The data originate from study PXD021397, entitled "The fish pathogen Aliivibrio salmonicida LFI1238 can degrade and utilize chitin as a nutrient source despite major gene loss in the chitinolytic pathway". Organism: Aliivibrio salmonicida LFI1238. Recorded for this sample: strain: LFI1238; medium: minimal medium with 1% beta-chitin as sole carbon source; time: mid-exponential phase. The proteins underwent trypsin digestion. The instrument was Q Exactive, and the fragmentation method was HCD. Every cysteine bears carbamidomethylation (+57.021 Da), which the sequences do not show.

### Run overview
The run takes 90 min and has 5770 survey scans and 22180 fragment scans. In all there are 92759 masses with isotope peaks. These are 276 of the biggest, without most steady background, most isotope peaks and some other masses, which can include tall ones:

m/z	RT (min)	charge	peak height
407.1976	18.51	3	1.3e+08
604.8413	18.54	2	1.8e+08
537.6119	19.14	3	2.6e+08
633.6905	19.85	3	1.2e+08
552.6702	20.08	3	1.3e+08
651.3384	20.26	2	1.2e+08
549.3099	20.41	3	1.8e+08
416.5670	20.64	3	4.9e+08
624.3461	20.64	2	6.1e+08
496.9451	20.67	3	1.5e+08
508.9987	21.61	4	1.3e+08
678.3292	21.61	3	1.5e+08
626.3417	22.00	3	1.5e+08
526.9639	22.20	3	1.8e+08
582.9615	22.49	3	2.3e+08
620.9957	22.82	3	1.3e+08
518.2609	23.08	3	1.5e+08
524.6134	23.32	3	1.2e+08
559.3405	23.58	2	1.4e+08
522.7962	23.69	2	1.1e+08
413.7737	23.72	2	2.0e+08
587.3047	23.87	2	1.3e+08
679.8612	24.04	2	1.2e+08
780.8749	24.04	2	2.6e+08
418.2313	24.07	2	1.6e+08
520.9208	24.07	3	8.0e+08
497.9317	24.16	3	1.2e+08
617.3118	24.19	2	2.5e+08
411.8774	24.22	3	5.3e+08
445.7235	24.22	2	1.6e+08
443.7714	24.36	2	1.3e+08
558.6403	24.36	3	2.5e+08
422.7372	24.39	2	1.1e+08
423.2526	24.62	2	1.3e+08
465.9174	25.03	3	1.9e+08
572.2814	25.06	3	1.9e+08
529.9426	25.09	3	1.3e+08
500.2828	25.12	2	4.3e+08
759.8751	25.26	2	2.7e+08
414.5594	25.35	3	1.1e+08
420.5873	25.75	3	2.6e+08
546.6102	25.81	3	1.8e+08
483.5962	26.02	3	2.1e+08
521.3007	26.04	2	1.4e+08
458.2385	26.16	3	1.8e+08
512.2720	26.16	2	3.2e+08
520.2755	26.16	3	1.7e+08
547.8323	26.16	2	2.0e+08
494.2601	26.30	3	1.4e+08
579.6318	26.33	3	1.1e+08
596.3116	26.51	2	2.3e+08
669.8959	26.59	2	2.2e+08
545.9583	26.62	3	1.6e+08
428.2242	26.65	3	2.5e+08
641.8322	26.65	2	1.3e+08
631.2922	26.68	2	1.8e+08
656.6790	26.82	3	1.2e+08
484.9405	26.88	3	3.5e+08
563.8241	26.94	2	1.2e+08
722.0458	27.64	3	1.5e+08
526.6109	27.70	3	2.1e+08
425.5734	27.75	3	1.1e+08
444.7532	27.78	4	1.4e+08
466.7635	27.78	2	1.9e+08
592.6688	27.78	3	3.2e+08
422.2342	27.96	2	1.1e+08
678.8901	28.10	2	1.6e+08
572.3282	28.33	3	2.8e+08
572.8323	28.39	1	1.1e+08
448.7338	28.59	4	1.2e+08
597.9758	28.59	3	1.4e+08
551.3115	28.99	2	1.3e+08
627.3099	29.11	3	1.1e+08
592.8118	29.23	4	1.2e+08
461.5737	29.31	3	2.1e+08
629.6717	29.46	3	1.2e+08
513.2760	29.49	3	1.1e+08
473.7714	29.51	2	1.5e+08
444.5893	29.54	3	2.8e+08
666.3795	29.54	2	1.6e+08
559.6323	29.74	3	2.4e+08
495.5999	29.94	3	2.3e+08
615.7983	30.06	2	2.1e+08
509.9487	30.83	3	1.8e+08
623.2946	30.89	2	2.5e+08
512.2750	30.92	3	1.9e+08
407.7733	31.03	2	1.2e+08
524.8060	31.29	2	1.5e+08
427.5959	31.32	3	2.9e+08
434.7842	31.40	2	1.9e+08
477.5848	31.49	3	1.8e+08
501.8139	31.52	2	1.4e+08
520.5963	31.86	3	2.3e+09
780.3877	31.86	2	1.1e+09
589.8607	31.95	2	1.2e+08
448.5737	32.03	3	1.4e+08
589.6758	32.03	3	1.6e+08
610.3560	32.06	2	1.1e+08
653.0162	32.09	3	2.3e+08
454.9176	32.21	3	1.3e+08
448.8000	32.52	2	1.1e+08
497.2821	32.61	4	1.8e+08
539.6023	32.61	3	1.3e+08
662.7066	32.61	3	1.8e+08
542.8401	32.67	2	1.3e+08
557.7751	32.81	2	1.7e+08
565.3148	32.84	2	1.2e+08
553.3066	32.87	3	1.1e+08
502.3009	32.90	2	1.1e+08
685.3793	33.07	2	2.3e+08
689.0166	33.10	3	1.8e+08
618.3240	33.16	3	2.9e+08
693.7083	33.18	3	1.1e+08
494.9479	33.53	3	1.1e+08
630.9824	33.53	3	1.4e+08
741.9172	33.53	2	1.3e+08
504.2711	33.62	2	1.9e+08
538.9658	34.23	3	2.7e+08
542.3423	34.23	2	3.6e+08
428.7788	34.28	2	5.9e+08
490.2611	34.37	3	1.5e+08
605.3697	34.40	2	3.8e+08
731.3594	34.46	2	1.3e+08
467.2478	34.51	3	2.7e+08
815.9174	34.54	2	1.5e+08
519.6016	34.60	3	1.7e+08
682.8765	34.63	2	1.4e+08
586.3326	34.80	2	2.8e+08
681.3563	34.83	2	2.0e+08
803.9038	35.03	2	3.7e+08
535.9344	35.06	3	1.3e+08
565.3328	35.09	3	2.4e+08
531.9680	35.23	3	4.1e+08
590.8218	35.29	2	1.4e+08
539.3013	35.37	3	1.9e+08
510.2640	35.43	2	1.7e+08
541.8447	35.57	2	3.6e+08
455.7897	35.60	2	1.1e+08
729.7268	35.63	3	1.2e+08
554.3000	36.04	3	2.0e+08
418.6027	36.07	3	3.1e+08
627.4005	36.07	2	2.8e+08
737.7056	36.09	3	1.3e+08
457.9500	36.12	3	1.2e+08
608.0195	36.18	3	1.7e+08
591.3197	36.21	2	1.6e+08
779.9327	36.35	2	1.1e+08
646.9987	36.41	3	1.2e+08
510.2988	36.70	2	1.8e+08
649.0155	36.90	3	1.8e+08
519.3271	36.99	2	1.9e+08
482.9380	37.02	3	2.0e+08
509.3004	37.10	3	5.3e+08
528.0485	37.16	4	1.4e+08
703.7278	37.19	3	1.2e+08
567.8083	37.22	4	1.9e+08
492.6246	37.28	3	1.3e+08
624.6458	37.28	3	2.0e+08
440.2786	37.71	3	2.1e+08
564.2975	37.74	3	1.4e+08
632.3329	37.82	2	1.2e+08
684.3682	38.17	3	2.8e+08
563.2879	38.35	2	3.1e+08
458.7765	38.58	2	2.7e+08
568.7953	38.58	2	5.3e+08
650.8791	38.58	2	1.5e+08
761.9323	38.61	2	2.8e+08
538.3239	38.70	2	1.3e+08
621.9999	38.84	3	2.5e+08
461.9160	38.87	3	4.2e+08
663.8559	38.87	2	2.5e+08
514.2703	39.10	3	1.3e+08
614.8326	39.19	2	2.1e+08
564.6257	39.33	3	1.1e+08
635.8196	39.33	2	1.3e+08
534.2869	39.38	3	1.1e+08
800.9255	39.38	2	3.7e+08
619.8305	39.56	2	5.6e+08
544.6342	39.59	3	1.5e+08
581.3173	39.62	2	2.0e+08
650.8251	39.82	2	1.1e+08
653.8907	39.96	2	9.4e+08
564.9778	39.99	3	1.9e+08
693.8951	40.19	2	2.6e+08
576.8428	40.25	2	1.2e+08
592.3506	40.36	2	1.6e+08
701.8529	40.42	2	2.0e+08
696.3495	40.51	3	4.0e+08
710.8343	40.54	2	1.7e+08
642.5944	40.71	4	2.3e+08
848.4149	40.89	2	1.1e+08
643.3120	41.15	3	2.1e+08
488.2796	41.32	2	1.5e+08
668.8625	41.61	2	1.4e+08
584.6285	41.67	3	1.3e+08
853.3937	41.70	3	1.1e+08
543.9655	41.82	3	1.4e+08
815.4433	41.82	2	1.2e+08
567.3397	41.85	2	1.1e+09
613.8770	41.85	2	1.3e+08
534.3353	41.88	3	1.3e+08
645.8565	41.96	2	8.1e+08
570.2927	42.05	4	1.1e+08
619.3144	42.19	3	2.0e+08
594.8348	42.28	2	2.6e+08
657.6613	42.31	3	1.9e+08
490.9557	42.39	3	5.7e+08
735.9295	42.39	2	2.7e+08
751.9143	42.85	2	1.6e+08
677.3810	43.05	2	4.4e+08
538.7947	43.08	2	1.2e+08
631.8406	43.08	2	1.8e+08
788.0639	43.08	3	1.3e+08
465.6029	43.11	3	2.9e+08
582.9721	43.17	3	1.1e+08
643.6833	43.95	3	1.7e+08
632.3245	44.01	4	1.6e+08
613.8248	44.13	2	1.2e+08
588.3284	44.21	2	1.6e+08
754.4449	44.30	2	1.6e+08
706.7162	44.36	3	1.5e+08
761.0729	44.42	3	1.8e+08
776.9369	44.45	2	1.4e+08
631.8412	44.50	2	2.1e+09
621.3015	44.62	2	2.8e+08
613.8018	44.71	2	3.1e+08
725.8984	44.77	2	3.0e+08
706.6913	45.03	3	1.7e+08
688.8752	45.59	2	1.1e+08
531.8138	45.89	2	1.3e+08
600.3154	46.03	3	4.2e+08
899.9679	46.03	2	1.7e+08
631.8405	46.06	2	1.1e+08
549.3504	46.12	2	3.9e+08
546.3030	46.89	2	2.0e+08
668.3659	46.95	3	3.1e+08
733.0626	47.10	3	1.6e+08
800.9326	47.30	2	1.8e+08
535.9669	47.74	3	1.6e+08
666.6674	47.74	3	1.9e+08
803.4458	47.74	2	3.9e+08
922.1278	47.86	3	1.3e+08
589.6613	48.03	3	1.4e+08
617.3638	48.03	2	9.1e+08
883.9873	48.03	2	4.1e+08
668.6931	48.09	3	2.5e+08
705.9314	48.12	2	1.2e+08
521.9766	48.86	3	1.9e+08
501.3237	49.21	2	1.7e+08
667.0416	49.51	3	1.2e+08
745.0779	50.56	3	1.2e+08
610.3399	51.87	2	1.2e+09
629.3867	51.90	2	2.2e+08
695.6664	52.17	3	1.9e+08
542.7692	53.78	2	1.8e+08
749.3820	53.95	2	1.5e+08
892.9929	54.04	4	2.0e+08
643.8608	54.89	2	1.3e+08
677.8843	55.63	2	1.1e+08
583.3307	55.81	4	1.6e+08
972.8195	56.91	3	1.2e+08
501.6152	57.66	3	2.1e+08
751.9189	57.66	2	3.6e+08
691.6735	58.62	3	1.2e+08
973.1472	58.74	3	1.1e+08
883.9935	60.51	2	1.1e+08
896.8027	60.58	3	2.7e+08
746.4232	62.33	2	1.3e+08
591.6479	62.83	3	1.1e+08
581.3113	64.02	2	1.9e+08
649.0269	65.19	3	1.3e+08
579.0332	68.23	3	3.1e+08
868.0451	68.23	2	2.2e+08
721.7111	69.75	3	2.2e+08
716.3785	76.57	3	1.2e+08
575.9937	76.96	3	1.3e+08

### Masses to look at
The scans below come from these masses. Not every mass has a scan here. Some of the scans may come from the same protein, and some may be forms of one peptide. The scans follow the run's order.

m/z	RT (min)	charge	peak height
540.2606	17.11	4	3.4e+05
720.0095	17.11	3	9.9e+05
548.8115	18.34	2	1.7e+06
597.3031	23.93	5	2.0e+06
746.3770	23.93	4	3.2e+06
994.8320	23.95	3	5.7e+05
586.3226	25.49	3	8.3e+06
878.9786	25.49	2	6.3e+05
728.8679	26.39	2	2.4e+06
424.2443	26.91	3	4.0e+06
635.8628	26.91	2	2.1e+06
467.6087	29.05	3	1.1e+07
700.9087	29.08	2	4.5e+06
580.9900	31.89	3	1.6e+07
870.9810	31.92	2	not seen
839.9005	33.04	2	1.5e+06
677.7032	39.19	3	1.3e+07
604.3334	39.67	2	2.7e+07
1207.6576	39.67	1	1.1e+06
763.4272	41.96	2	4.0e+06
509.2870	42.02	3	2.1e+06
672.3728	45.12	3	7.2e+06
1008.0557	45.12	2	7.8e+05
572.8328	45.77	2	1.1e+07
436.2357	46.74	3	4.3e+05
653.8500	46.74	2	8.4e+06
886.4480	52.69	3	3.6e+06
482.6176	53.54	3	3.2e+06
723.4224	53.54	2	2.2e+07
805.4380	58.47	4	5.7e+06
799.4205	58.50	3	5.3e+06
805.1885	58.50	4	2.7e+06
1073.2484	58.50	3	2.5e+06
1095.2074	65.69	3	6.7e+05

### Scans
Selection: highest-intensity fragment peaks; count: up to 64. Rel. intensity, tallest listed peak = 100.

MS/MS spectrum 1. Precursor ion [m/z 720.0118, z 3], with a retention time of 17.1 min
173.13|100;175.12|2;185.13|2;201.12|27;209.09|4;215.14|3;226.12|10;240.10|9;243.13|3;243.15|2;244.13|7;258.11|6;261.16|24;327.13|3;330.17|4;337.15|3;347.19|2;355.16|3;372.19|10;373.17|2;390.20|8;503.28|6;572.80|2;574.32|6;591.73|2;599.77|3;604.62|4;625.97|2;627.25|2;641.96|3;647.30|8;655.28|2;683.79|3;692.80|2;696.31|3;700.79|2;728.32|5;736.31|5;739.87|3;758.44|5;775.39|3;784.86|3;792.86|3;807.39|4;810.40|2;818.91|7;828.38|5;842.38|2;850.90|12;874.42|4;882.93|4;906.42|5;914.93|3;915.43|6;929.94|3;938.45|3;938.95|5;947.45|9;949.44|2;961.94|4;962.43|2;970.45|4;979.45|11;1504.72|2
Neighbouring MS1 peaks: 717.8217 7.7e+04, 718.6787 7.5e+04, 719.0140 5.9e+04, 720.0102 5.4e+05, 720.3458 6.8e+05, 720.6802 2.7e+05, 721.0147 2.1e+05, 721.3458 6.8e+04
ID: SIEQSANM[+15.9949]HRDDALAIENK
Confidence: 0.99
Protein: Fatty acid oxidation complex subunit alpha (fadB, B6EGU2)
Fragment annotation:
173.13	a2
185.13	int. AL
201.12	b2
215.14	int. IE-CO
240.10	int. EQ-H2O
243.13	int. IE
243.15	y2-H2O
244.13	y2-NH3
258.11	int. EQ
261.16	y2
330.17	b3
372.19	y3-H2O
373.17	y3-NH3
390.20	y3
503.28	y4
572.80	y10^2
574.32	y5
700.79	b12^2
736.31	b13^2
758.44	y7
775.39	y14-CH4SO^2
792.86	b14^2
807.39	y14^2
818.91	y15-CH4SO^2
828.38	b15^2
842.38	y15-NH3^2
850.90	y15^2
882.93	y16-CH4SO^2
906.42	y16-NH3^2
914.93	y16^2
915.43	y16^2+i
947.45	y17-CH4SO^2
949.44	b17^2
970.45	y17-H2O^2
979.45	y17^2

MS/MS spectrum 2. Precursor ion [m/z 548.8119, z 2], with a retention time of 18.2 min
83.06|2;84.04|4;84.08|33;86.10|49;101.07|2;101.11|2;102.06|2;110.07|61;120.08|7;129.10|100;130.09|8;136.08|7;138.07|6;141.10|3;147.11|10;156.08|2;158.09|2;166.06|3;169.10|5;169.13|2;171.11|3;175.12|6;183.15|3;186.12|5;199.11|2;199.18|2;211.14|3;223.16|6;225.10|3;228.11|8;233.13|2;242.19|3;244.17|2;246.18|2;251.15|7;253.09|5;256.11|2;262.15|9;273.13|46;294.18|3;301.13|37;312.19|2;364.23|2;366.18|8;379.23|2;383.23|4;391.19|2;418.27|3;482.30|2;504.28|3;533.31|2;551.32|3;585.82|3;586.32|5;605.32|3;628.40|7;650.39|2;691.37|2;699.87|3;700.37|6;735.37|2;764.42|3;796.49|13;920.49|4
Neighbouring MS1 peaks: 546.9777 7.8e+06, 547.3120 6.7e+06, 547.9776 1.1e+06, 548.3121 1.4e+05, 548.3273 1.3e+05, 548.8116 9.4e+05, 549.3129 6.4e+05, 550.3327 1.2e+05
ID: HYPAPLTAVK
Confidence: 0.99
Protein: Fatty acid oxidation complex subunit alpha (fadB, B6EGU2)
Fragment annotation:
84.08	imm. K-NH3
86.10	imm. L/I
101.11	imm. K
110.07	imm. H
129.10	y1-H2O
130.09	y1-NH3
136.08	imm. Y
141.10	int. PA-CO
147.11	y1
169.10	int. PA
171.11	int. AV
183.15	int. PL-CO
211.14	int. PL
246.18	y2
273.13	a2
294.18	int. PLT-H2O
301.13	b2
312.19	int. PLT
379.23	int. PAPL
383.23	int. APLT
418.27	y4
482.30	int. PLTAV
551.32	int. PAPLTA
628.40	y6
796.49	y8

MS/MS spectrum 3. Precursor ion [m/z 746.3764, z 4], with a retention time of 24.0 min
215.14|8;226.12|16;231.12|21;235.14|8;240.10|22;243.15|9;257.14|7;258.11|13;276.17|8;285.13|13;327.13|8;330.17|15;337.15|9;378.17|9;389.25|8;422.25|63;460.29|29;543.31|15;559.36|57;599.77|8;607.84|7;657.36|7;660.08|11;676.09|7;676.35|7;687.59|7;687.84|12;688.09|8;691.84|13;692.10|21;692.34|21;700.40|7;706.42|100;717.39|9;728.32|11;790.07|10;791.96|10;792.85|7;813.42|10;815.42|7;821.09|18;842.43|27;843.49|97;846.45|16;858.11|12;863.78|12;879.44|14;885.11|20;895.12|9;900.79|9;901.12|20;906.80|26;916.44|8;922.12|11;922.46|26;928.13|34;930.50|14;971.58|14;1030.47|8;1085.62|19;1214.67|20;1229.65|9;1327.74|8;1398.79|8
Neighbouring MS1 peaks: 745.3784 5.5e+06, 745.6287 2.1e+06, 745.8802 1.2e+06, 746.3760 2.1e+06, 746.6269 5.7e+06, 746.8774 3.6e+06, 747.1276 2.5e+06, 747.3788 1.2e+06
Relative to scan 1, the neutral mass is about 824.46 Da heavier. Shared peaks include scan 1's b3 and b14^2. Moved by the same mass: scan 1's y2 to 1085.62 (y9 here), y3 to 1214.67 (y10 here), y4 to 1327.74 (y11 here), y5 to 1398.79 (y12 here).
ID: SIEQSANM[+15.9949]HRDDALAIENKHFVALTR
Confidence: 0.99
Protein: Fatty acid oxidation complex subunit alpha (fadB, B6EGU2)
Fragment annotation:
215.14	int. LT
240.10	int. EQ-H2O
243.15	int. NK
257.14	int. HF-CO
258.11	int. EQ
276.17	y2
285.13	int. HF
330.17	b3
389.25	y3
422.25	y7^2
460.29	y4
543.31	y9^2
559.36	y5
607.84	y10^2
706.42	y6
791.96	y14^2
792.85	b14^2
813.42	y21^3
842.43	y22^3
843.49	y7
885.11	y23^3
928.13	y24^3
971.58	y8
1085.62	y9
1214.67	y10
1327.74	y11
1398.79	y12
Further peaks fit a co-eluting peptide: VYDALNVVDAKER/2 at m/z 746.39, with b3 378.17, y6 717.39, y8 930.50, y11 1229.65

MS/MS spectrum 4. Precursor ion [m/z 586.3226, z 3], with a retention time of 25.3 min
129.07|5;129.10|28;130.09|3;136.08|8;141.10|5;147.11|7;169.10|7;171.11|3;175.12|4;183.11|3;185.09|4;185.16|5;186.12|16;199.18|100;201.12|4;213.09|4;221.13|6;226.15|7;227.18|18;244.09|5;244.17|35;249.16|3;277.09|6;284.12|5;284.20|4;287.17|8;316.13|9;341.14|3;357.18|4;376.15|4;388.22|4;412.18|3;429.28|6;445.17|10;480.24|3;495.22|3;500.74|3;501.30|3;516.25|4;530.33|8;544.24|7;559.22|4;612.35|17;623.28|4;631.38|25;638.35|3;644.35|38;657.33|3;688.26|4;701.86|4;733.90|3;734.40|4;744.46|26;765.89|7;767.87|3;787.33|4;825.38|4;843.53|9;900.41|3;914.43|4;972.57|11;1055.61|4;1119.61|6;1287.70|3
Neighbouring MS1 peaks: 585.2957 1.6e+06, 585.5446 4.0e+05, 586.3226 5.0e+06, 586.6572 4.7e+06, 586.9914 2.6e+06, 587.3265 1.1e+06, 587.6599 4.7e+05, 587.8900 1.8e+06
ID: LIGADPAM[+15.9949]EVITTGKPK
Confidence: 0.99
Protein: Fatty acid oxidation complex subunit alpha (fadB, B6EGU2)
Fragment annotation:
129.07	int. GA
129.10	y1-H2O
130.09	y1-NH3
141.10	int. PA-CO
147.11	y1
169.10	int. PA
171.11	int. IG
185.09	int. DP-CO
186.12	int. GK
199.18	a2
213.09	int. DP
226.15	y2-H2O
227.18	b2
244.09	int. GAD
244.17	y2
277.09	int. M[+15.9949]E
284.12	int. ADP
284.20	b3
287.17	int. TGK
316.13	int. PAM[+15.9949]
341.14	int. GADP
357.18	int. IGAD
376.15	int. M[+15.9949]EV
388.22	int. TTGK
429.28	y4
445.17	int. PAM[+15.9949]E
530.33	y5
544.24	int. PAM[+15.9949]EV
612.35	y12-CH4SO^2
631.38	y6
638.35	b7
644.35	y12^2
657.33	int. PAM[+15.9949]EVI
701.86	y13^2
733.90	y15-CH4SO^2
734.40	y15-CH4SO^2+i
744.46	y7
765.89	y15^2
843.53	y8
914.43	b9
972.57	y9
1055.61	y10-CH4SO
1119.61	y10
1287.70	y12

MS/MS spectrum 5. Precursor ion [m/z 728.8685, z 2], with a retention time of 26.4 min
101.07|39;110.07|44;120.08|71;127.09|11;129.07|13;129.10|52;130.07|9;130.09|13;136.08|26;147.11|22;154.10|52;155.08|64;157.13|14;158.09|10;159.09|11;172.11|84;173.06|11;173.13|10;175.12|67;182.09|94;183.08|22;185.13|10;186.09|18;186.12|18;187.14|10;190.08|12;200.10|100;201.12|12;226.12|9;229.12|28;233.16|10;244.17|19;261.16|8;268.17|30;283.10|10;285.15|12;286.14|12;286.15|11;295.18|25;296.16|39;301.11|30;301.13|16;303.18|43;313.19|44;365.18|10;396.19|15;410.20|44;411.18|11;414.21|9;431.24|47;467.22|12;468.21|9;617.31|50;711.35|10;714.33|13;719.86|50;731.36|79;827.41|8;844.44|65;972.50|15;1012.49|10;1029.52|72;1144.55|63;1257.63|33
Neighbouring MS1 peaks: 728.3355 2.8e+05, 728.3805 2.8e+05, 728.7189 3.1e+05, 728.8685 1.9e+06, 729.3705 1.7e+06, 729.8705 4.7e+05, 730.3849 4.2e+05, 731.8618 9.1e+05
ID: QAIDGQLNWQQR
Confidence: 0.99
Protein: Fatty acid oxidation complex subunit alpha (fadB, B6EGU2)
Fragment annotation:
101.07	a1
157.13	int. AI-CO
158.09	y1-NH3
159.09	imm. W
172.11	a2
173.06	int. DG
175.12	y1
182.09	b2-H2O
183.08	b2-NH3
185.13	int. AI
186.09	int. GQ
200.10	b2
201.12	int. ID-CO
229.12	int. ID
286.14	int. IDG
286.15	y2-NH3
295.18	b3-H2O
296.16	b3-NH3
301.11	int. DGQ
301.13	int. NW
303.18	y2
313.19	b3
410.20	b4-H2O
411.18	b4-NH3
414.21	y3-NH3
431.24	y3
467.22	b5-H2O
468.21	b5-NH3
617.31	y4
714.33	y5-NH3
719.86	parent-H2O^2
731.36	y5
827.41	y6-NH3
844.44	y6
972.50	y7
1012.49	y8-NH3
1029.52	y8
1144.55	y9
1257.63	y10

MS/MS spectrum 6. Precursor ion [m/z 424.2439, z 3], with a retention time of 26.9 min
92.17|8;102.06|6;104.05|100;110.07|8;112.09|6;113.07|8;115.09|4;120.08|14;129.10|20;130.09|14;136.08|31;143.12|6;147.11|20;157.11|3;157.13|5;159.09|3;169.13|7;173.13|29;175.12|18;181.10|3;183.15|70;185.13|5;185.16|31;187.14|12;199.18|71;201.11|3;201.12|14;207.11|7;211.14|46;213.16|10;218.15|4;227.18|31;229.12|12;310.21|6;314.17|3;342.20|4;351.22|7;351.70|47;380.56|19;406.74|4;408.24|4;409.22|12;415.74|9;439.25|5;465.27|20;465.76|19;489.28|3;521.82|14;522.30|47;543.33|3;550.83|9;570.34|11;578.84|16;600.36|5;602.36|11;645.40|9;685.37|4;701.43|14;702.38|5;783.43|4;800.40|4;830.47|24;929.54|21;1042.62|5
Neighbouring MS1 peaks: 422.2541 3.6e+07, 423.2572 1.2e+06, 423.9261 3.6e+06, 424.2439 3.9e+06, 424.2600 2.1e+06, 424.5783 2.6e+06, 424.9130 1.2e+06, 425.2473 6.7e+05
ID: MPLVEVIRGEK
Confidence: 0.99
Protein: Fatty acid oxidation complex subunit alpha (fadB, B6EGU2)
Fragment annotation:
102.06	imm. E
104.05	imm. M
112.09	imm. R-NH3
129.10	y1-H2O
130.09	y1-NH3
147.11	y1
201.11	a2
310.21	int. PLV
342.20	int. LVE
351.22	y6^2
380.56	y10^3
406.74	y7-H2O^2
415.74	y7^2
439.25	int. PLVE
465.27	y8^2
489.28	y4
521.82	y9^2
570.34	y10^2
602.36	y5
701.43	y6
830.47	y7
929.54	y8
1042.62	y9

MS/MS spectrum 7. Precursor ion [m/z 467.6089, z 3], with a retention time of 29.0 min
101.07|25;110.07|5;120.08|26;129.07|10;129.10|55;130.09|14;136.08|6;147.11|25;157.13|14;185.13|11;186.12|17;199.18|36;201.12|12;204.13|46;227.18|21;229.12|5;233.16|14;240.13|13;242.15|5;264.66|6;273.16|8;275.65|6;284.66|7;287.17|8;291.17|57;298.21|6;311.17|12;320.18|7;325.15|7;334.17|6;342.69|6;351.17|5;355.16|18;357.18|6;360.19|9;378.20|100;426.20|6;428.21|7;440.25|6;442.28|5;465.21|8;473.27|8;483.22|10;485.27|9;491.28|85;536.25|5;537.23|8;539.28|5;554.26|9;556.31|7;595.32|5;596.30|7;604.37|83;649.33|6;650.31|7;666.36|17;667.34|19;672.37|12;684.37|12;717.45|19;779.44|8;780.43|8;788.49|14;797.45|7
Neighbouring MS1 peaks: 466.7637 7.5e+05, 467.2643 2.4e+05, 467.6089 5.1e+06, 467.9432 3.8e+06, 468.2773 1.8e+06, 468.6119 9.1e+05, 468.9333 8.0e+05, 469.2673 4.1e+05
ID: QKDLQALLLSSGK
Confidence: 0.99
Protein: Fatty acid oxidation complex subunit alpha (fadB, B6EGU2)
Fragment annotation:
101.07	a1
120.08	b2-H2O^2
129.10	y1-H2O
130.09	y1-NH3
147.11	y1
157.13	int. AL-CO
185.13	int. AL
186.12	y2-H2O
199.18	int. LL-CO
201.12	int. LS
204.13	y2
227.18	int. LL
229.12	int. DL
240.13	b2-NH3
242.15	int. LQ
273.16	y3-H2O
291.17	y3
298.21	int. ALL
334.17	b6-NH3^2
342.69	b6^2
355.16	b3-NH3
357.18	int. DLQ
360.19	y4-H2O
378.20	y4
428.21	int. DLQA
473.27	y5-H2O
485.27	b4
491.28	y5
595.32	b5-H2O
596.30	b5-NH3
604.37	y6
666.36	b6-H2O
667.34	b6-NH3
684.37	b6
717.45	y7
779.44	b7-H2O
780.43	b7-NH3
788.49	y8
797.45	b7

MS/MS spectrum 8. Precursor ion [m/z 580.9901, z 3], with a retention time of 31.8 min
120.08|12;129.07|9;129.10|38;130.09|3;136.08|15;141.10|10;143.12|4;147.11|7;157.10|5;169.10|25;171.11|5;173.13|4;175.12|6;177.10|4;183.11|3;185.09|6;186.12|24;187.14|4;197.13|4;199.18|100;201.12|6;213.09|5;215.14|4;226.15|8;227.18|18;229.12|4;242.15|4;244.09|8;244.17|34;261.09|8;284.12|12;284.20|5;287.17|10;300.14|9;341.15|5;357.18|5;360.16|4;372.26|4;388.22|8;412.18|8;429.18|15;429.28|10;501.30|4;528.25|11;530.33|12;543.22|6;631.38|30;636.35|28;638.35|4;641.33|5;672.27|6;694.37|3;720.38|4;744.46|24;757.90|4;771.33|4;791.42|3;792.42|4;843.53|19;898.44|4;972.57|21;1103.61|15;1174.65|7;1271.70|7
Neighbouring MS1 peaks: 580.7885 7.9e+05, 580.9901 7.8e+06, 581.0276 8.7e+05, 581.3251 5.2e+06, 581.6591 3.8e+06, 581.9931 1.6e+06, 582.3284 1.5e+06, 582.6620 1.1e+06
Relative to scan 4, the neutral mass is about 16.00 Da lighter. Recurring here: scan 4's y1, y2, y4, y5, y6, y7, y8 and y9. Moved by the same mass, divided by the ion's charge: that scan's b9 to 898.44, y10 to 1103.61, y12 to 1271.70, y12^2 to 636.35, y15^2 to 757.90.
ID: LIGADPAMEVITTGKPK
Confidence: 0.99
Protein: Fatty acid oxidation complex subunit alpha (fadB, B6EGU2)
Fragment annotation:
129.07	int. GA
129.10	y1-H2O
130.09	y1-NH3
141.10	int. PA-CO
143.12	int. IG-CO
147.11	y1
169.10	int. PA
171.11	int. IG
185.09	int. DP-CO
186.12	int. GK
187.14	int. IT-CO
197.13	int. IT-H2O
199.18	a2
201.12	int. EV-CO
213.09	int. DP
215.14	int. IT
226.15	y2-H2O
227.18	b2
229.12	int. EV
242.15	int. IGA
244.09	int. GAD
244.17	y2
261.09	int. ME
284.12	int. ADP
284.20	b3
287.17	int. TGK
300.14	int. PAM
341.15	int. GADP
357.18	int. IGAD
360.16	int. MEV
372.26	y3
388.22	int. TTGK
429.18	int. PAME
429.28	y4
528.25	int. PAMEV
530.33	y5
631.38	y6
636.35	y12^2
638.35	b7
641.33	int. PAMEVI
720.38	y14-H2O^2
744.46	y7
757.90	y15^2
843.53	y8
898.44	b9
972.57	y9
1103.61	y10
1174.65	y11
1271.70	y12

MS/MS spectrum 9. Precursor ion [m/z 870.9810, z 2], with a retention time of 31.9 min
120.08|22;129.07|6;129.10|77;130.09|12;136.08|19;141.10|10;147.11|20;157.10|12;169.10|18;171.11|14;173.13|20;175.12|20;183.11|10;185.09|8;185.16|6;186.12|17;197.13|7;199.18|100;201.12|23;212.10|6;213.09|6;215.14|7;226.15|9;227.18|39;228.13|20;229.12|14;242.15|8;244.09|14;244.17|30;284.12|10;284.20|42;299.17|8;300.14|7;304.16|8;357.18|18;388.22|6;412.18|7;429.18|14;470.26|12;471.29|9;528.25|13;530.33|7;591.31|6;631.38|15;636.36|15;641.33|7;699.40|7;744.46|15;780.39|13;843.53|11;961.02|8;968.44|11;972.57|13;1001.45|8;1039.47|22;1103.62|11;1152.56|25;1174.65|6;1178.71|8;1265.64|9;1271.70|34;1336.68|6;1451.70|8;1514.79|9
The same neutral mass as scan 8, at another charge and at about the same time. Recurring here: scan 8's y6, y7, y8, y9, y10, y11, y12 and y12^2.
ID: LIGADPAMEVITTGKPK
Confidence: 0.99
Protein: Fatty acid oxidation complex subunit alpha (fadB, B6EGU2)
Fragment annotation:
129.10	y1-H2O
130.09	y1-NH3
147.11	y1
199.18	a2
226.15	y2-H2O
227.18	b2
242.15	int. IGA
244.09	int. GAD
244.17	y2
284.12	int. ADP
284.20	b3
300.14	int. PAM
357.18	int. IGAD
388.22	int. TTGK
429.18	int. PAME
470.26	b5
528.25	int. PAMEV
530.33	y5
631.38	y6
636.36	y12^2
641.33	int. PAMEVI
744.46	y7
843.53	y8
972.57	y9
1103.62	y10
1174.65	y11
1271.70	y12
1514.79	y15

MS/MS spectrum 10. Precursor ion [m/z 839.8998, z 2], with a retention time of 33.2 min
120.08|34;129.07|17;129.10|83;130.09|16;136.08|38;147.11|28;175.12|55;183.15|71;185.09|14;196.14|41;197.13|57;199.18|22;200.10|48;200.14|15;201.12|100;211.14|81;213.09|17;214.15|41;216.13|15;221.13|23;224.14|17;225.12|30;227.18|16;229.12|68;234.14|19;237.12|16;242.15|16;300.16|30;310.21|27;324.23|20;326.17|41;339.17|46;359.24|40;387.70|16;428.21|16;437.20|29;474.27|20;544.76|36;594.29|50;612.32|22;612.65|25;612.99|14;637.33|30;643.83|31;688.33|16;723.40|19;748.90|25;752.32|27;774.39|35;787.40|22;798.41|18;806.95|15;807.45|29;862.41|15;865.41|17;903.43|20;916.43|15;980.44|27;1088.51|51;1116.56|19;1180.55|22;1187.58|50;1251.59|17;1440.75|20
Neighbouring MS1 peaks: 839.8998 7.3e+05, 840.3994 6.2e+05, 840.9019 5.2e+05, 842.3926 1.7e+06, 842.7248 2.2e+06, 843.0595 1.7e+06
ID: DIAQASLDLGM[+15.9949]NEASK
Confidence: 0.99
Protein: Fatty acid oxidation complex subunit alpha (fadB, B6EGU2)
Fragment annotation:
129.10	y1-H2O
130.09	y1-NH3
147.11	y1
201.12	a2
216.13	y2-H2O
229.12	b2
234.14	y2
300.16	b3
428.21	b4
688.33	y7-CH4SO
752.32	y7
865.41	y8
916.43	y9-CH4SO
980.44	y9
1116.56	y11-CH4SO
1180.55	y11
1187.58	y12-CH4SO
1251.59	y12

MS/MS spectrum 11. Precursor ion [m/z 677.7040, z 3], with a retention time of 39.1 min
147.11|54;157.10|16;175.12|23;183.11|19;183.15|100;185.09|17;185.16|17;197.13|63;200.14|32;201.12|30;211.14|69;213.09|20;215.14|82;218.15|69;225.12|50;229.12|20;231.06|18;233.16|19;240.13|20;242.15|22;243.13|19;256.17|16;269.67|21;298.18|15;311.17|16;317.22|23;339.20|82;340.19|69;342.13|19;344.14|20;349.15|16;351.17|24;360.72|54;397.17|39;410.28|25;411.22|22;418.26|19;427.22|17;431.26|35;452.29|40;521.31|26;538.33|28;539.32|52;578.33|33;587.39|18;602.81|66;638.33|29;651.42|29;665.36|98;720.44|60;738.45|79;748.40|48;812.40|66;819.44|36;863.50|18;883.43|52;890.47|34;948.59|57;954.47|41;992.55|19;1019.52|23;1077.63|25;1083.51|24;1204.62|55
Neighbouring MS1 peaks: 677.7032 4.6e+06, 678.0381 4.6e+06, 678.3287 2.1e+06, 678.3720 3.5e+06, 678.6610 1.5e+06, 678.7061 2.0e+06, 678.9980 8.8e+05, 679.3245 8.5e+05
ID: KAPIQLSPLEAAM[+15.9949]SFNVAK
Confidence: 0.99
Protein: Fatty acid oxidation complex subunit alpha (fadB, B6EGU2)
Fragment annotation:
147.11	y1
157.10	int. SP-CO
183.11	b2-NH3
183.15	int. PI-CO
185.09	int. SP
197.13	b4-NH3^2
200.14	b2
201.12	y2-NH3
211.14	int. PI
215.14	int. LE-CO
218.15	y2
225.12	int. LE-H2O
242.15	int. IQ
243.13	int. LE
269.67	b5^2
298.18	int. LSP
317.22	y3
339.20	int. PIQ
340.19	int. PLE
349.15	int. SFN
360.72	b7-H2O^2
410.28	b4
411.22	int. PLEA
418.26	b8^2
427.22	int. SPLE
431.26	y4
452.29	int. PIQL
521.31	b5-NH3
538.33	b5
539.32	b10^2
578.33	y5
651.42	b6
665.36	y6
720.44	b7-H2O
738.45	b7
748.40	y7-CH4SO
812.40	y7
819.44	y8-CH4SO
883.43	y8
890.47	y9-CH4SO
948.59	b9
954.47	y9
1019.52	y10-CH4SO
1077.63	b10
1083.51	y10

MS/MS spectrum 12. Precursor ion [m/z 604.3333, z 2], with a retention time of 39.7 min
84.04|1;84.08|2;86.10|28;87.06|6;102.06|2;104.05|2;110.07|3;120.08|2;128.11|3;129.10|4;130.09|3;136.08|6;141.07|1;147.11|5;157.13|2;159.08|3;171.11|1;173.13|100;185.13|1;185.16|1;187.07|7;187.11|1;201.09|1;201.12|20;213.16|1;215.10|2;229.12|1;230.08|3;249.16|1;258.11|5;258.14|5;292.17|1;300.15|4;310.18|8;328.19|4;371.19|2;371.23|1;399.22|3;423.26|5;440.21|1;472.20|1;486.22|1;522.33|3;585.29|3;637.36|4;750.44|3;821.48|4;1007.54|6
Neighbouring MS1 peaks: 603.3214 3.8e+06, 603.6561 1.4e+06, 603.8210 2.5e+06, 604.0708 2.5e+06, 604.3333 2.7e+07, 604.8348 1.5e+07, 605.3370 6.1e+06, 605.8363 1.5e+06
ID: SLGEAIDVLYK
Confidence: 0.99
Protein: Fatty acid oxidation complex subunit alpha (fadB, B6EGU2)
Fragment annotation:
84.04	imm. E-H2O
84.08	imm. K-NH3
86.10	imm. L/I
102.06	imm. E
129.10	y1-H2O
130.09	y1-NH3
136.08	imm. Y
147.11	y1
157.13	int. AI-CO
159.08	int. GE-CO
171.11	int. LG
173.13	a2
185.13	int. AI
185.16	int. VL-CO
187.07	int. GE
187.11	int. DV-CO
201.09	int. EA
201.12	b2
213.16	int. VL
215.10	int. DV
229.12	int. ID
258.11	int. GEA
258.14	b3
292.17	y2-H2O
300.15	int. LGE
310.18	y2
328.19	int. IDV
371.19	int. LGEA
399.22	int. AIDV
423.26	y3
440.21	b5-H2O
522.33	y4
637.36	y5
750.44	y6
821.48	y7
1007.54	y9

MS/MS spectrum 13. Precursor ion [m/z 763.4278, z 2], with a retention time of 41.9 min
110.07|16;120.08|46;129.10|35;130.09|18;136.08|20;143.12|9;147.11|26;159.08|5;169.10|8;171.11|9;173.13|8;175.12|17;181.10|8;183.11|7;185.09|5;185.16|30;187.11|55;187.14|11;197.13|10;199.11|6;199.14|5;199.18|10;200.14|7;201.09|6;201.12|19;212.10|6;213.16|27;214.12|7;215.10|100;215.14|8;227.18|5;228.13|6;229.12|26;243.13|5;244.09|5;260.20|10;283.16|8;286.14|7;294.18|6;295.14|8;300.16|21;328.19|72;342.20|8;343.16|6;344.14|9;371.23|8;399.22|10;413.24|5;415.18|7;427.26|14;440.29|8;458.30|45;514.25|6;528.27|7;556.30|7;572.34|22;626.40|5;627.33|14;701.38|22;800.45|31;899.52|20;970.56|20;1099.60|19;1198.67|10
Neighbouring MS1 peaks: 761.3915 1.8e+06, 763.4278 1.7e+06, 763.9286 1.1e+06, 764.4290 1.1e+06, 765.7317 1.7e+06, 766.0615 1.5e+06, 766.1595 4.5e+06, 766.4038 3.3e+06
ID: DVIVEAVVENPTIK
Confidence: 0.99
Protein: Fatty acid oxidation complex subunit alpha (fadB, B6EGU2)
Fragment annotation:
129.10	y1-H2O
130.09	y1-NH3
143.12	int. AV-CO
147.11	y1
171.11	int. AV
181.10	int. PT-H2O
185.16	int. VI-CO
187.11	a2
187.14	int. TI-CO
197.13	int. TI-H2O
199.11	int. PT
199.14	int. VV
201.09	int. EA
201.12	int. VE-CO
212.10	int. NP
213.16	int. VI
215.10	b2
215.14	int. TI
229.12	int. VE
244.09	int. EN
260.20	y2
300.16	int. VEA
328.19	b3
342.20	int. IVE
343.16	int. VEN
399.22	int. VEAV
413.24	int. IVEA
427.26	b4
440.29	y4-H2O
458.30	y4
556.30	b5
572.34	y5
627.33	b6
701.38	y6
800.45	y7
899.52	y8
970.56	y9
1099.60	y10
1198.67	y11

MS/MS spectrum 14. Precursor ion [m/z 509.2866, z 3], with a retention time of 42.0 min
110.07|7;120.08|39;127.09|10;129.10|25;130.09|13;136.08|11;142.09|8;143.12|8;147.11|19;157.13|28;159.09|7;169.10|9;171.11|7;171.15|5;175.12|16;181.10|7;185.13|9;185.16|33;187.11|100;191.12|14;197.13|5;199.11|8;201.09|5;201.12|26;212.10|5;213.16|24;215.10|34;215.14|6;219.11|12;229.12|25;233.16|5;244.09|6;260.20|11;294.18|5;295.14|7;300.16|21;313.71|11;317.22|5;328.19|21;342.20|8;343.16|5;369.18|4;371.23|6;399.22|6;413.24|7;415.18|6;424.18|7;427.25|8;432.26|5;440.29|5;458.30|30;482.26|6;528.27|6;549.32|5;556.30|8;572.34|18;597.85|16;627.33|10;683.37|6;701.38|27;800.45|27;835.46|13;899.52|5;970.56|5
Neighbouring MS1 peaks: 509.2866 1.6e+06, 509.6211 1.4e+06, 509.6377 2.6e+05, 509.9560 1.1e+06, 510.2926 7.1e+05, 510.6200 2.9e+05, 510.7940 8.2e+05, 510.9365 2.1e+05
Same neutral mass as scan 13, in a different charge state and at about the same time. The peaks in common include scan 13's y1, y2, y4, y5, y6, y7, y8 and y9.
ID: DVIVEAVVENPTIK
Confidence: 0.99
Protein: Fatty acid oxidation complex subunit alpha (fadB, B6EGU2)
Fragment annotation:
129.10	y1-H2O
130.09	y1-NH3
143.12	int. AV-CO
147.11	y1
171.11	int. AV
181.10	int. PT-H2O
185.16	int. VI-CO
187.11	a2
197.13	int. TI-H2O
199.11	int. PT
201.09	int. EA
201.12	int. VE-CO
212.10	int. NP
213.16	int. VI
215.10	b2
215.14	int. TI
229.12	int. VE
244.09	int. EN
260.20	y2
300.16	int. VEA
328.19	b3
342.20	int. IVE
343.16	int. VEN
399.22	int. VEAV
413.24	int. IVEA
427.25	b4
440.29	y4-H2O
458.30	y4
556.30	b5
572.34	y5
627.33	b6
683.37	y6-H2O
701.38	y6
800.45	y7
899.52	y8
970.56	y9

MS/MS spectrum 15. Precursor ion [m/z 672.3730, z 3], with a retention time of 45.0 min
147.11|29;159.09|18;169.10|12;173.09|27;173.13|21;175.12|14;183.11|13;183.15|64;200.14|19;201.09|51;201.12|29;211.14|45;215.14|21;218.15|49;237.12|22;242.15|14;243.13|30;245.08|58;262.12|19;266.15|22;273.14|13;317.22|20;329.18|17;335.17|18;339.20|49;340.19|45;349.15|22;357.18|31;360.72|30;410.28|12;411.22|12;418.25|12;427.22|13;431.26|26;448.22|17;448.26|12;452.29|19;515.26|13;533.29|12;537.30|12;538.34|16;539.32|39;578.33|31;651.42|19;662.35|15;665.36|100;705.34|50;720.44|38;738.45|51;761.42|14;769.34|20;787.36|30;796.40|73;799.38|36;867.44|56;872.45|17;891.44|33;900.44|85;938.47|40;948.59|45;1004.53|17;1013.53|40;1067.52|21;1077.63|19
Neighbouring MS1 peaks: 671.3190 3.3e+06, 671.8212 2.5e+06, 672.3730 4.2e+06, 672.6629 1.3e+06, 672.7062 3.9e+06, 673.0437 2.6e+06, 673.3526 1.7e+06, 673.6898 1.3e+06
Relative to scan 11, this peptide measures about 15.99 Da lighter. The peaks in common include that scan's b10, b10^2, y1, y2, y3, y4, y5 and y6. Shifted by that mass: scan 11's y7 to 796.40, y8 to 867.44, y9 to 938.47, y10 to 1067.52.
ID: KAPIQLSPLEAAMSFNVAK
Confidence: 0.99
Protein: Fatty acid oxidation complex subunit alpha (fadB, B6EGU2)
Fragment annotation:
147.11	y1
169.10	int. AP
173.09	int. EA-CO
183.11	b2-NH3
183.15	int. PI-CO
200.14	b2
201.09	int. EA
201.12	y2-NH3
211.14	int. PI
215.14	int. LE-CO
218.15	y2
242.15	int. IQ
243.13	int. LE
262.12	int. FN
317.22	y3
329.18	int. QLS
339.20	int. PIQ
340.19	int. PLE
349.15	int. SFN
360.72	b7-H2O^2
410.28	b4
411.22	int. PLEA
418.25	b8^2
427.22	int. SPLE
431.26	y4
448.22	int. SFNV
452.29	int. PIQL
538.34	b5
539.32	b10^2
578.33	y5
651.42	b6
665.36	y6
720.44	b7-H2O
738.45	b7
796.40	y7
867.44	y8
938.47	y9
948.59	b9
1067.52	y10
1077.63	b10
Further peaks fit a co-eluting peptide: DRIEDASLILSVGDSVEAK/3 at m/z 673.02, with y5 533.29, y7 705.34, b7 787.36, y9 891.44, b8 900.44, y10 1004.53, b9 1013.53

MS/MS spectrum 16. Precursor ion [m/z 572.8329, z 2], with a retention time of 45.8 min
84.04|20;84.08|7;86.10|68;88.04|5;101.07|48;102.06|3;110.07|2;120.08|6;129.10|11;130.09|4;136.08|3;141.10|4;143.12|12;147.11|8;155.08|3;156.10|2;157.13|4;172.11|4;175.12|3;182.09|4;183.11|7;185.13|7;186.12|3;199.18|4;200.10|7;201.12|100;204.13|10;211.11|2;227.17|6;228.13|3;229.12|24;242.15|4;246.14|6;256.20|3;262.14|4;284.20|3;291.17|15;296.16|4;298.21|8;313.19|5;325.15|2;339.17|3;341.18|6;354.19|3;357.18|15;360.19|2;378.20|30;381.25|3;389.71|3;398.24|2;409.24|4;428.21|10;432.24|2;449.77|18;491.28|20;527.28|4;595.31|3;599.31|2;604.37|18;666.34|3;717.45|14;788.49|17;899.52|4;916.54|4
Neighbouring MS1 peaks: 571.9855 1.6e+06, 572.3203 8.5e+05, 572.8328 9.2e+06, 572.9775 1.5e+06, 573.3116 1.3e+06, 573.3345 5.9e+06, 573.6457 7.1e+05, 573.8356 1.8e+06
Relative to scan 7, the neutral mass is about 256.15 Da lighter. Recurring here: scan 7's y1, y2, y3, y4, y5, y6, y7 and y8. Shifted by that mass: that scan's b4 to 229.12 (b2 here), b6 to 428.21 (b4 here).
ID: DLQALLLSSGK
Confidence: 0.99
Protein: Fatty acid oxidation complex subunit alpha (fadB, B6EGU2)
Fragment annotation:
84.04	imm. Q-NH3
84.08	imm. K-NH3
86.10	imm. L/I
88.04	a1
101.07	imm. Q
129.10	y1-H2O
130.09	y1-NH3
147.11	y1
157.13	int. AL-CO
172.11	int. QA-CO
185.13	int. AL
186.12	y2-H2O
199.18	int. LL-CO
200.10	int. QA
201.12	a2
204.13	y2
211.11	b2-H2O
227.17	int. LL
229.12	b2
242.15	int. LQ
246.14	y5^2
291.17	y3
298.21	int. ALL
313.19	int. LQA
339.17	b3-H2O
357.18	b3
360.19	y4-H2O
378.20	y4
428.21	b4
449.77	y9-H2O^2
491.28	y5
604.37	y6
717.45	y7
788.49	y8
899.52	y9-NH3
916.54	y9

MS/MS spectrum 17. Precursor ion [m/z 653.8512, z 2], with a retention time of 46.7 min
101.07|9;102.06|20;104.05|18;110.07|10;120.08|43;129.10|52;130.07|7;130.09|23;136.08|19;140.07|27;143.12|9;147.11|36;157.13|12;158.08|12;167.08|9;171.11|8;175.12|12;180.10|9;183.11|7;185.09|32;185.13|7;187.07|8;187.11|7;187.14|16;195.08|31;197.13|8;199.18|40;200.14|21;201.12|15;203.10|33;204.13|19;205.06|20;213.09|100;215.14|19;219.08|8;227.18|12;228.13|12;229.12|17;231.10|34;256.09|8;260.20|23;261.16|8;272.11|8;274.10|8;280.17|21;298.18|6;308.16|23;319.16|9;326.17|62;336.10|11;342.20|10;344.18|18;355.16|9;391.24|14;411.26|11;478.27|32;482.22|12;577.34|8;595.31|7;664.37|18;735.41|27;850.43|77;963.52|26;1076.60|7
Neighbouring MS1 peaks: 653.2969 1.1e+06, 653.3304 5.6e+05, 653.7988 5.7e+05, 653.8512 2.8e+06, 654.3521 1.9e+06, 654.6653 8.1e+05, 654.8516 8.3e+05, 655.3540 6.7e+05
ID: ETLIDASVSMLK
Confidence: 0.99
Protein: Fatty acid oxidation complex subunit alpha (fadB, B6EGU2)
Fragment annotation:
102.06	a1
104.05	imm. M
129.10	y1-H2O
130.09	y1-NH3
147.11	y1
187.07	int. DA
187.11	int. SV
187.14	int. TL-CO
197.13	int. TL-H2O
199.18	int. LI-CO
201.12	int. ID-CO
203.10	a2
213.09	b2-H2O
215.14	int. TL
219.08	int. SM
227.18	int. LI
229.12	int. ID
231.10	b2
256.09	int. DAS-H2O
260.20	y2
274.10	int. DAS
326.17	b3-H2O
342.20	int. LID
344.18	b3
391.24	y3
478.27	y4
577.34	y5
664.37	y6
735.41	y7
850.43	y8
963.52	y9
1076.60	y10

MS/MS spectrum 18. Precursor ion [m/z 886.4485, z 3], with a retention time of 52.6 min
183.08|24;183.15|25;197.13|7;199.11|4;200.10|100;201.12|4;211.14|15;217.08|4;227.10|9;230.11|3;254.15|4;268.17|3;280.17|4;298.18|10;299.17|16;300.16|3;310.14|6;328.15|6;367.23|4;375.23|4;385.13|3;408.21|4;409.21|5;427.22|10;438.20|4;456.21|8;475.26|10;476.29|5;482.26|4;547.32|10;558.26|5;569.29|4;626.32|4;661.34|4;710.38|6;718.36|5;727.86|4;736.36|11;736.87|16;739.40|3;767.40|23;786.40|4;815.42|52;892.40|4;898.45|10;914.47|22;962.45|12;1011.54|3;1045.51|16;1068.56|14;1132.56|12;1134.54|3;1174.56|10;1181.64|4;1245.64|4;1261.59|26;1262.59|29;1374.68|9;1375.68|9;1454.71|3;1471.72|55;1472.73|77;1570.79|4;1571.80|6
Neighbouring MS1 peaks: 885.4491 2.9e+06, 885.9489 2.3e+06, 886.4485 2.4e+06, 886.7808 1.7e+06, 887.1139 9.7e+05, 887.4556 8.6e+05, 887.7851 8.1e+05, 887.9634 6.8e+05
ID: LADDTASIGLPETQLGIM[+15.9949]PGWGGSVR
Confidence: 0.85
Other possibilities: another sequence or form (prob. 0.15)
Protein: Fatty acid oxidation complex subunit alpha (fadB, B6EGU2)
Fragment annotation:
300.16	b3
408.21	y8^2
475.26	y5
661.34	y6
718.36	y7
815.42	y8
898.45	y17-H2O^2
962.45	y9
1011.54	y10-CH4SO
1068.56	y11-CH4SO
1132.56	y11
1181.64	y12-CH4SO
1245.64	y12

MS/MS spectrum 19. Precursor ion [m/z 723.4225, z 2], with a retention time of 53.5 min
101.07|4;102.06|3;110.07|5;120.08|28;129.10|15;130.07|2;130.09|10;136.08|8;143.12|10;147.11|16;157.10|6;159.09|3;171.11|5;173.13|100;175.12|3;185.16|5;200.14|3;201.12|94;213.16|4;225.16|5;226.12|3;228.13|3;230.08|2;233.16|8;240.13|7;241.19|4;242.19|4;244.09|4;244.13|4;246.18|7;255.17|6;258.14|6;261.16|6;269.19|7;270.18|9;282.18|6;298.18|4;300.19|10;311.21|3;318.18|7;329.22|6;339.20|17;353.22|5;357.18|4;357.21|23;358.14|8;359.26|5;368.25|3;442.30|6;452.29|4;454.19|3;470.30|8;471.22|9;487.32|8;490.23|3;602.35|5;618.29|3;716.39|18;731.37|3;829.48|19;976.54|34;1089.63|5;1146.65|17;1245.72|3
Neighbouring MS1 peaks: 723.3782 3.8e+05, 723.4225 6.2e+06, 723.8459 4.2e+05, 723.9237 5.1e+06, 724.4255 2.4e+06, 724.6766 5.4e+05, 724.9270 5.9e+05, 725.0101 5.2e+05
ID: SLVGIFLNDQLVK
Confidence: 0.99
Protein: Fatty acid oxidation complex subunit alpha (fadB, B6EGU2)
Fragment annotation:
101.07	imm. Q
120.08	imm. F
129.10	y1-H2O
130.09	y1-NH3
143.12	int. GI-CO
147.11	y1
157.10	int. VG
171.11	int. GI
173.13	a2
185.16	int. LV-CO
200.14	int. LN-CO
201.12	b2
213.16	int. LV
228.13	int. LN
230.08	int. ND
233.16	int. IF-CO
244.09	int. DQ
246.18	y2
261.16	int. IF
270.18	int. LVG
282.18	b3-H2O
300.19	b3
318.18	int. GIF
329.22	a4
339.20	b4-H2O
357.18	int. DQL
357.21	b4
358.14	int. NDQ
359.26	y3
442.30	a5
452.29	b5-H2O
470.30	b5
471.22	int. LNDQ
487.32	y4
490.23	int. FLND
602.35	y5
716.39	y6
829.48	y7
976.54	y8
1089.63	y9
1146.65	y10
1245.72	y11

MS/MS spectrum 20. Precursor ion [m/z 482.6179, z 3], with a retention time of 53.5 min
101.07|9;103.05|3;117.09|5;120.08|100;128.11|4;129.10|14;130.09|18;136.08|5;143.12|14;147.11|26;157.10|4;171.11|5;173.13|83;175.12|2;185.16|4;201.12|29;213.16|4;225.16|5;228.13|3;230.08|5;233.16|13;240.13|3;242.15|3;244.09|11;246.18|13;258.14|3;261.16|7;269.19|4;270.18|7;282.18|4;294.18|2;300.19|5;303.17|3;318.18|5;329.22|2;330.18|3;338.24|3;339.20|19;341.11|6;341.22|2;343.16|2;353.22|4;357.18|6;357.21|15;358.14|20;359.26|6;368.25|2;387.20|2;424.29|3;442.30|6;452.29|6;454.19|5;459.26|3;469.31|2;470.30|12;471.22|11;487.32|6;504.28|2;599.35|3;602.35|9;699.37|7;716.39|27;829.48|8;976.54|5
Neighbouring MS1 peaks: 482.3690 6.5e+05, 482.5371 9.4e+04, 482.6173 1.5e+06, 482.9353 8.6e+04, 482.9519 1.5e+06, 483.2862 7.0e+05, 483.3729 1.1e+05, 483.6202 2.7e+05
The same neutral mass as scan 19, at another charge and at about the same time. Shared peaks include that scan's y1, y2, y3, y4, y5, y6, y7 and y8.
ID: SLVGIFLNDQLVK
Confidence: 0.99
Protein: Fatty acid oxidation complex subunit alpha (fadB, B6EGU2)
Fragment annotation:
101.07	imm. Q
120.08	imm. F
129.10	y1-H2O
130.09	y1-NH3
143.12	int. GI-CO
147.11	y1
157.10	int. VG
171.11	int. GI
173.13	a2
185.16	int. LV-CO
201.12	b2
213.16	int. LV
228.13	int. LN
230.08	int. ND
233.16	int. IF-CO
242.15	int. QL
244.09	int. DQ
246.18	y2
261.16	int. IF
270.18	int. LVG
282.18	b3-H2O
300.19	b3
318.18	int. GIF
329.22	a4
339.20	b4-H2O
341.22	int. QLV
343.16	int. LND
357.18	int. DQL
357.21	b4
358.14	int. NDQ
359.26	y3
442.30	a5
452.29	b5-H2O
469.31	y4-H2O
470.30	b5
471.22	int. LNDQ
487.32	y4
599.35	b6-H2O
602.35	y5
699.37	y6-NH3
716.39	y6
829.48	y7
976.54	y8

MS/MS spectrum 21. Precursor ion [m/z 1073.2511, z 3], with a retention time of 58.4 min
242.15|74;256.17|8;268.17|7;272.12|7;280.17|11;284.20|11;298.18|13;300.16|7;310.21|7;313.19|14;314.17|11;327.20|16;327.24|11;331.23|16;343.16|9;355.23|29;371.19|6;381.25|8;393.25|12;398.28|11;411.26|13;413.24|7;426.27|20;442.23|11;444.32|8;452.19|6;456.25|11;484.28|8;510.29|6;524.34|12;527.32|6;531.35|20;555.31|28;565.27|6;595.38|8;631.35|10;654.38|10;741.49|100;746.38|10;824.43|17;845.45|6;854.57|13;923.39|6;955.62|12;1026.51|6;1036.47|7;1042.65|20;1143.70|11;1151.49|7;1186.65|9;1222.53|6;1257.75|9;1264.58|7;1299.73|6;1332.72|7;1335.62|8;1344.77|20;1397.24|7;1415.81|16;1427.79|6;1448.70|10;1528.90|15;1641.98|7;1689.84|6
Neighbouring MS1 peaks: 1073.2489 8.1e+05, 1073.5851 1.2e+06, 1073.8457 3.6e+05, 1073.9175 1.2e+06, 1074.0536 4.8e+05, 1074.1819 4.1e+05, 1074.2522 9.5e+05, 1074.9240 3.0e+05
ID: AAVLAEVENEVNEHAILASNTSTIPISLLAK
Confidence: 0.99
Protein: Fatty acid oxidation complex subunit alpha (fadB, B6EGU2)
Fragment annotation:
242.15	b3
280.17	int. PIS-H2O
284.20	int. AVL
298.18	int. PIS
300.16	int. AEV
314.17	int. LAE
327.24	a4
331.23	y3
343.16	int. VEN
355.23	b4
398.28	a5
411.26	int. IPIS
413.24	int. VLAE
426.27	b5
444.32	y4
452.19	int. NEHA
524.34	int. PISLL
527.32	a6
531.35	y5
555.31	b6
595.38	int. PISLLA
654.38	b7
741.49	y7
854.57	y8
955.62	y9
1026.51	b10
1042.65	y10
1143.70	y11
1257.75	y12
1344.77	y13
1415.81	y14
1528.90	y15
1641.98	y16
1689.84	b16

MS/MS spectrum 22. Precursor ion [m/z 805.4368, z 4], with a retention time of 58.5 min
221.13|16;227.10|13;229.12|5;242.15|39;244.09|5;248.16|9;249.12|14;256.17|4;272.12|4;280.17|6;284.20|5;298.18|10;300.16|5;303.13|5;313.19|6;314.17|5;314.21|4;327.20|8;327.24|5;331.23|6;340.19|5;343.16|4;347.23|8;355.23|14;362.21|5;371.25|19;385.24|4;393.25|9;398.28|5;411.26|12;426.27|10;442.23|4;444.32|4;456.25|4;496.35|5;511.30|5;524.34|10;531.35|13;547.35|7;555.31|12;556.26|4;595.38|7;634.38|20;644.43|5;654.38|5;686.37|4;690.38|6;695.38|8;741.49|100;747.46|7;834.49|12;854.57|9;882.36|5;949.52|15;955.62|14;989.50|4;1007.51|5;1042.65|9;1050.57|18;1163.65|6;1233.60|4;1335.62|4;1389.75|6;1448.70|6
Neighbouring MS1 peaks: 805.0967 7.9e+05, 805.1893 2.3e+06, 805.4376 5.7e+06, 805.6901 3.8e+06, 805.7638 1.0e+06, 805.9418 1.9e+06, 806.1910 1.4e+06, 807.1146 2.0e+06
ID: AAVLAEVENEVNEHAILASNTSTIPISLLAK isolated at M+1
Confidence: 0.30
Other possibilities: AAVLAEVEN[+0.9840]EVNEHAILASNTSTIPISLLAK (prob. 0.20); AAVLAEVENEVN[+0.9840]EHAILASNTSTIPISLLAK (prob. 0.20); AAVLAEVENEVNEHAILASN[+0.9840]TSTIPISLLAK (prob. 0.20)
Either deamidation, or the instrument picked a heavier isotope.
Protein: Fatty acid oxidation complex subunit alpha (fadB, B6EGU2)
Fragment annotation (best match):
229.12	int. EV
242.15	b3
244.09	int. EN
280.17	int. PIS-H2O
284.20	int. AVL
298.18	int. PIS
300.16	int. AEV
303.13	int. SNT
314.17	int. LAE
314.21	y3-NH3
327.24	a4
331.23	y3
343.16	int. VEN
355.23	b4
371.25	y7^2
385.24	int. ILAS
398.28	a5
411.26	int. IPIS
426.27	b5
444.32	y4
524.34	int. PISLL
531.35	y5
555.31	b6
595.38	int. PISLLA
644.43	y6
654.38	b7
741.49	y7
854.57	y8
955.62	y9
1042.65	y10

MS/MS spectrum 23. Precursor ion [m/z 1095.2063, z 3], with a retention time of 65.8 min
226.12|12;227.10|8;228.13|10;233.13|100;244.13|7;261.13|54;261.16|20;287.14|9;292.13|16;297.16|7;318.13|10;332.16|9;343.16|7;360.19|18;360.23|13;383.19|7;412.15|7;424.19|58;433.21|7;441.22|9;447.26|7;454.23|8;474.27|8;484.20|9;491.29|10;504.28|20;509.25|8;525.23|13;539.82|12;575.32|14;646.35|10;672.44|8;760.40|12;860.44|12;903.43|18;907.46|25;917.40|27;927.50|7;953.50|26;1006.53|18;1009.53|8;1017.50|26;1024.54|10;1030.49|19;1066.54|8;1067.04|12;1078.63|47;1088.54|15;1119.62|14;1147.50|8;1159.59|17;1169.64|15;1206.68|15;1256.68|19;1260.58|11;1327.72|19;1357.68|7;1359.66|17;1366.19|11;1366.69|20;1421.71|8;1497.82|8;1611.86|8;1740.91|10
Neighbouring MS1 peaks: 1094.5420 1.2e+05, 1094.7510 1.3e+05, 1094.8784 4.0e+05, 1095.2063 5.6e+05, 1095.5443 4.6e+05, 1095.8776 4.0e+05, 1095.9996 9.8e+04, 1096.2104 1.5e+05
ID: M[+15.9949]IYQGENLSVDYIENGIAHLVFNAAGSVNK isolated at M+1
Confidence: 0.65
Other possibilities: M[+15.9949]IYQGEN[+0.9840]LSVDYIENGIAHLVFNAAGSVNK (prob. 0.25); M[+15.9949]IYQ[+0.9840]GENLSVDYIENGIAHLVFNAAGSVNK (prob. 0.10)
Either deamidation, or the instrument picked a heavier isotope.
Protein: Fatty acid oxidation complex subunit alpha (fadB, B6EGU2)
Fragment annotation (best match):
228.13	int. NL
233.13	a2
244.13	y2-NH3
261.13	b2
261.16	y2
292.13	int. YQ
360.19	b3-CH4SO
360.23	y3
424.19	b3
447.26	y4
504.28	y5
575.32	y6
646.35	y7
760.40	y8
907.46	y9
927.50	y18^2
1006.53	y10
1066.54	y20^2
1067.04	y20^2+i
1119.62	y11
1159.59	y22^2
1256.68	y12
1327.72	y13
1357.68	y26-NH3^2
1366.19	y26^2
1366.69	y26^2+i
1421.71	y27-NH3^2
1497.82	y15
1611.86	y16
1740.91	y17

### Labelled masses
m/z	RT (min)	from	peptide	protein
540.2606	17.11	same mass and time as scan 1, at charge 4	SIEQSANM[+15.9949]HRDDALAIENK	fadB
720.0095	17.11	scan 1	SIEQSANM[+15.9949]HRDDALAIENK	fadB
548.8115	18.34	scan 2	HYPAPLTAVK	fadB
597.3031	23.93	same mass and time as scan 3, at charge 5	SIEQSANM[+15.9949]HRDDALAIENKHFVALTR	fadB
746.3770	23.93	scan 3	SIEQSANM[+15.9949]HRDDALAIENKHFVALTR	fadB
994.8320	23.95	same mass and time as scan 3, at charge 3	SIEQSANM[+15.9949]HRDDALAIENKHFVALTR	fadB
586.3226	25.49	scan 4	LIGADPAM[+15.9949]EVITTGKPK	fadB
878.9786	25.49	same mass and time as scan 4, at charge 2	LIGADPAM[+15.9949]EVITTGKPK	fadB
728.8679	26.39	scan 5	QAIDGQLNWQQR	fadB
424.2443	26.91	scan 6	MPLVEVIRGEK	fadB
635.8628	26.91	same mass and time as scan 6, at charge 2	MPLVEVIRGEK	fadB
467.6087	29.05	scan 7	QKDLQALLLSSGK	fadB
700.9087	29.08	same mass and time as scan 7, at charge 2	QKDLQALLLSSGK	fadB
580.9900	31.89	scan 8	LIGADPAMEVITTGKPK	fadB
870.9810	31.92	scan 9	LIGADPAMEVITTGKPK	fadB
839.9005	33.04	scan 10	DIAQASLDLGM[+15.9949]NEASK	fadB
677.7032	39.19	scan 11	KAPIQLSPLEAAM[+15.9949]SFNVAK	fadB
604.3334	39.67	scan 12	SLGEAIDVLYK	fadB
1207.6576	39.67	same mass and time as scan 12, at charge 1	SLGEAIDVLYK	fadB
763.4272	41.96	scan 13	DVIVEAVVENPTIK	fadB
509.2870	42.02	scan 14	DVIVEAVVENPTIK	fadB
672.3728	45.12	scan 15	KAPIQLSPLEAAMSFNVAK	fadB
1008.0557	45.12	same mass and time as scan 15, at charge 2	KAPIQLSPLEAAMSFNVAK	fadB
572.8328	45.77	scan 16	DLQALLLSSGK	fadB
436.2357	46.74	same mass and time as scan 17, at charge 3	ETLIDASVSMLK	fadB
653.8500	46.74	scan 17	ETLIDASVSMLK	fadB
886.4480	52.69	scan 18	LADDTASIGLPETQLGIM[+15.9949]PGWGGSVR	fadB
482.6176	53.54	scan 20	SLVGIFLNDQLVK	fadB
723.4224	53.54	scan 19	SLVGIFLNDQLVK	fadB
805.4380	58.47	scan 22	AAVLAEVENEVNEHAILASNTSTIPISLLAK isolated at M+1 (uncertain)	fadB
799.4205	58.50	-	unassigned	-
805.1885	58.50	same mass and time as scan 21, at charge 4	AAVLAEVENEVNEHAILASNTSTIPISLLAK	fadB
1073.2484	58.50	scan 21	AAVLAEVENEVNEHAILASNTSTIPISLLAK	fadB
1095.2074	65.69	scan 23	M[+15.9949]IYQGENLSVDYIENGIAHLVFNAAGSVNK isolated at M+1 (uncertain)	fadB

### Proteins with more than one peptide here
- Scans 1, 2, 3, 4, 5, 6, 7, 8, 9, 10, 11, 12, 13, 14, 15, 16, 17, 18, 19, 20, 21, 22 and 23: 17 peptides of Fatty acid oxidation complex subunit alpha (fadB, B6EGU2). These scans cover residues 1-30, 38-61, 128-153, 157-173, 191-214, 219-237, 247-282, 288-300, 343-358, 394-438 and 458-468 of its 726 residues.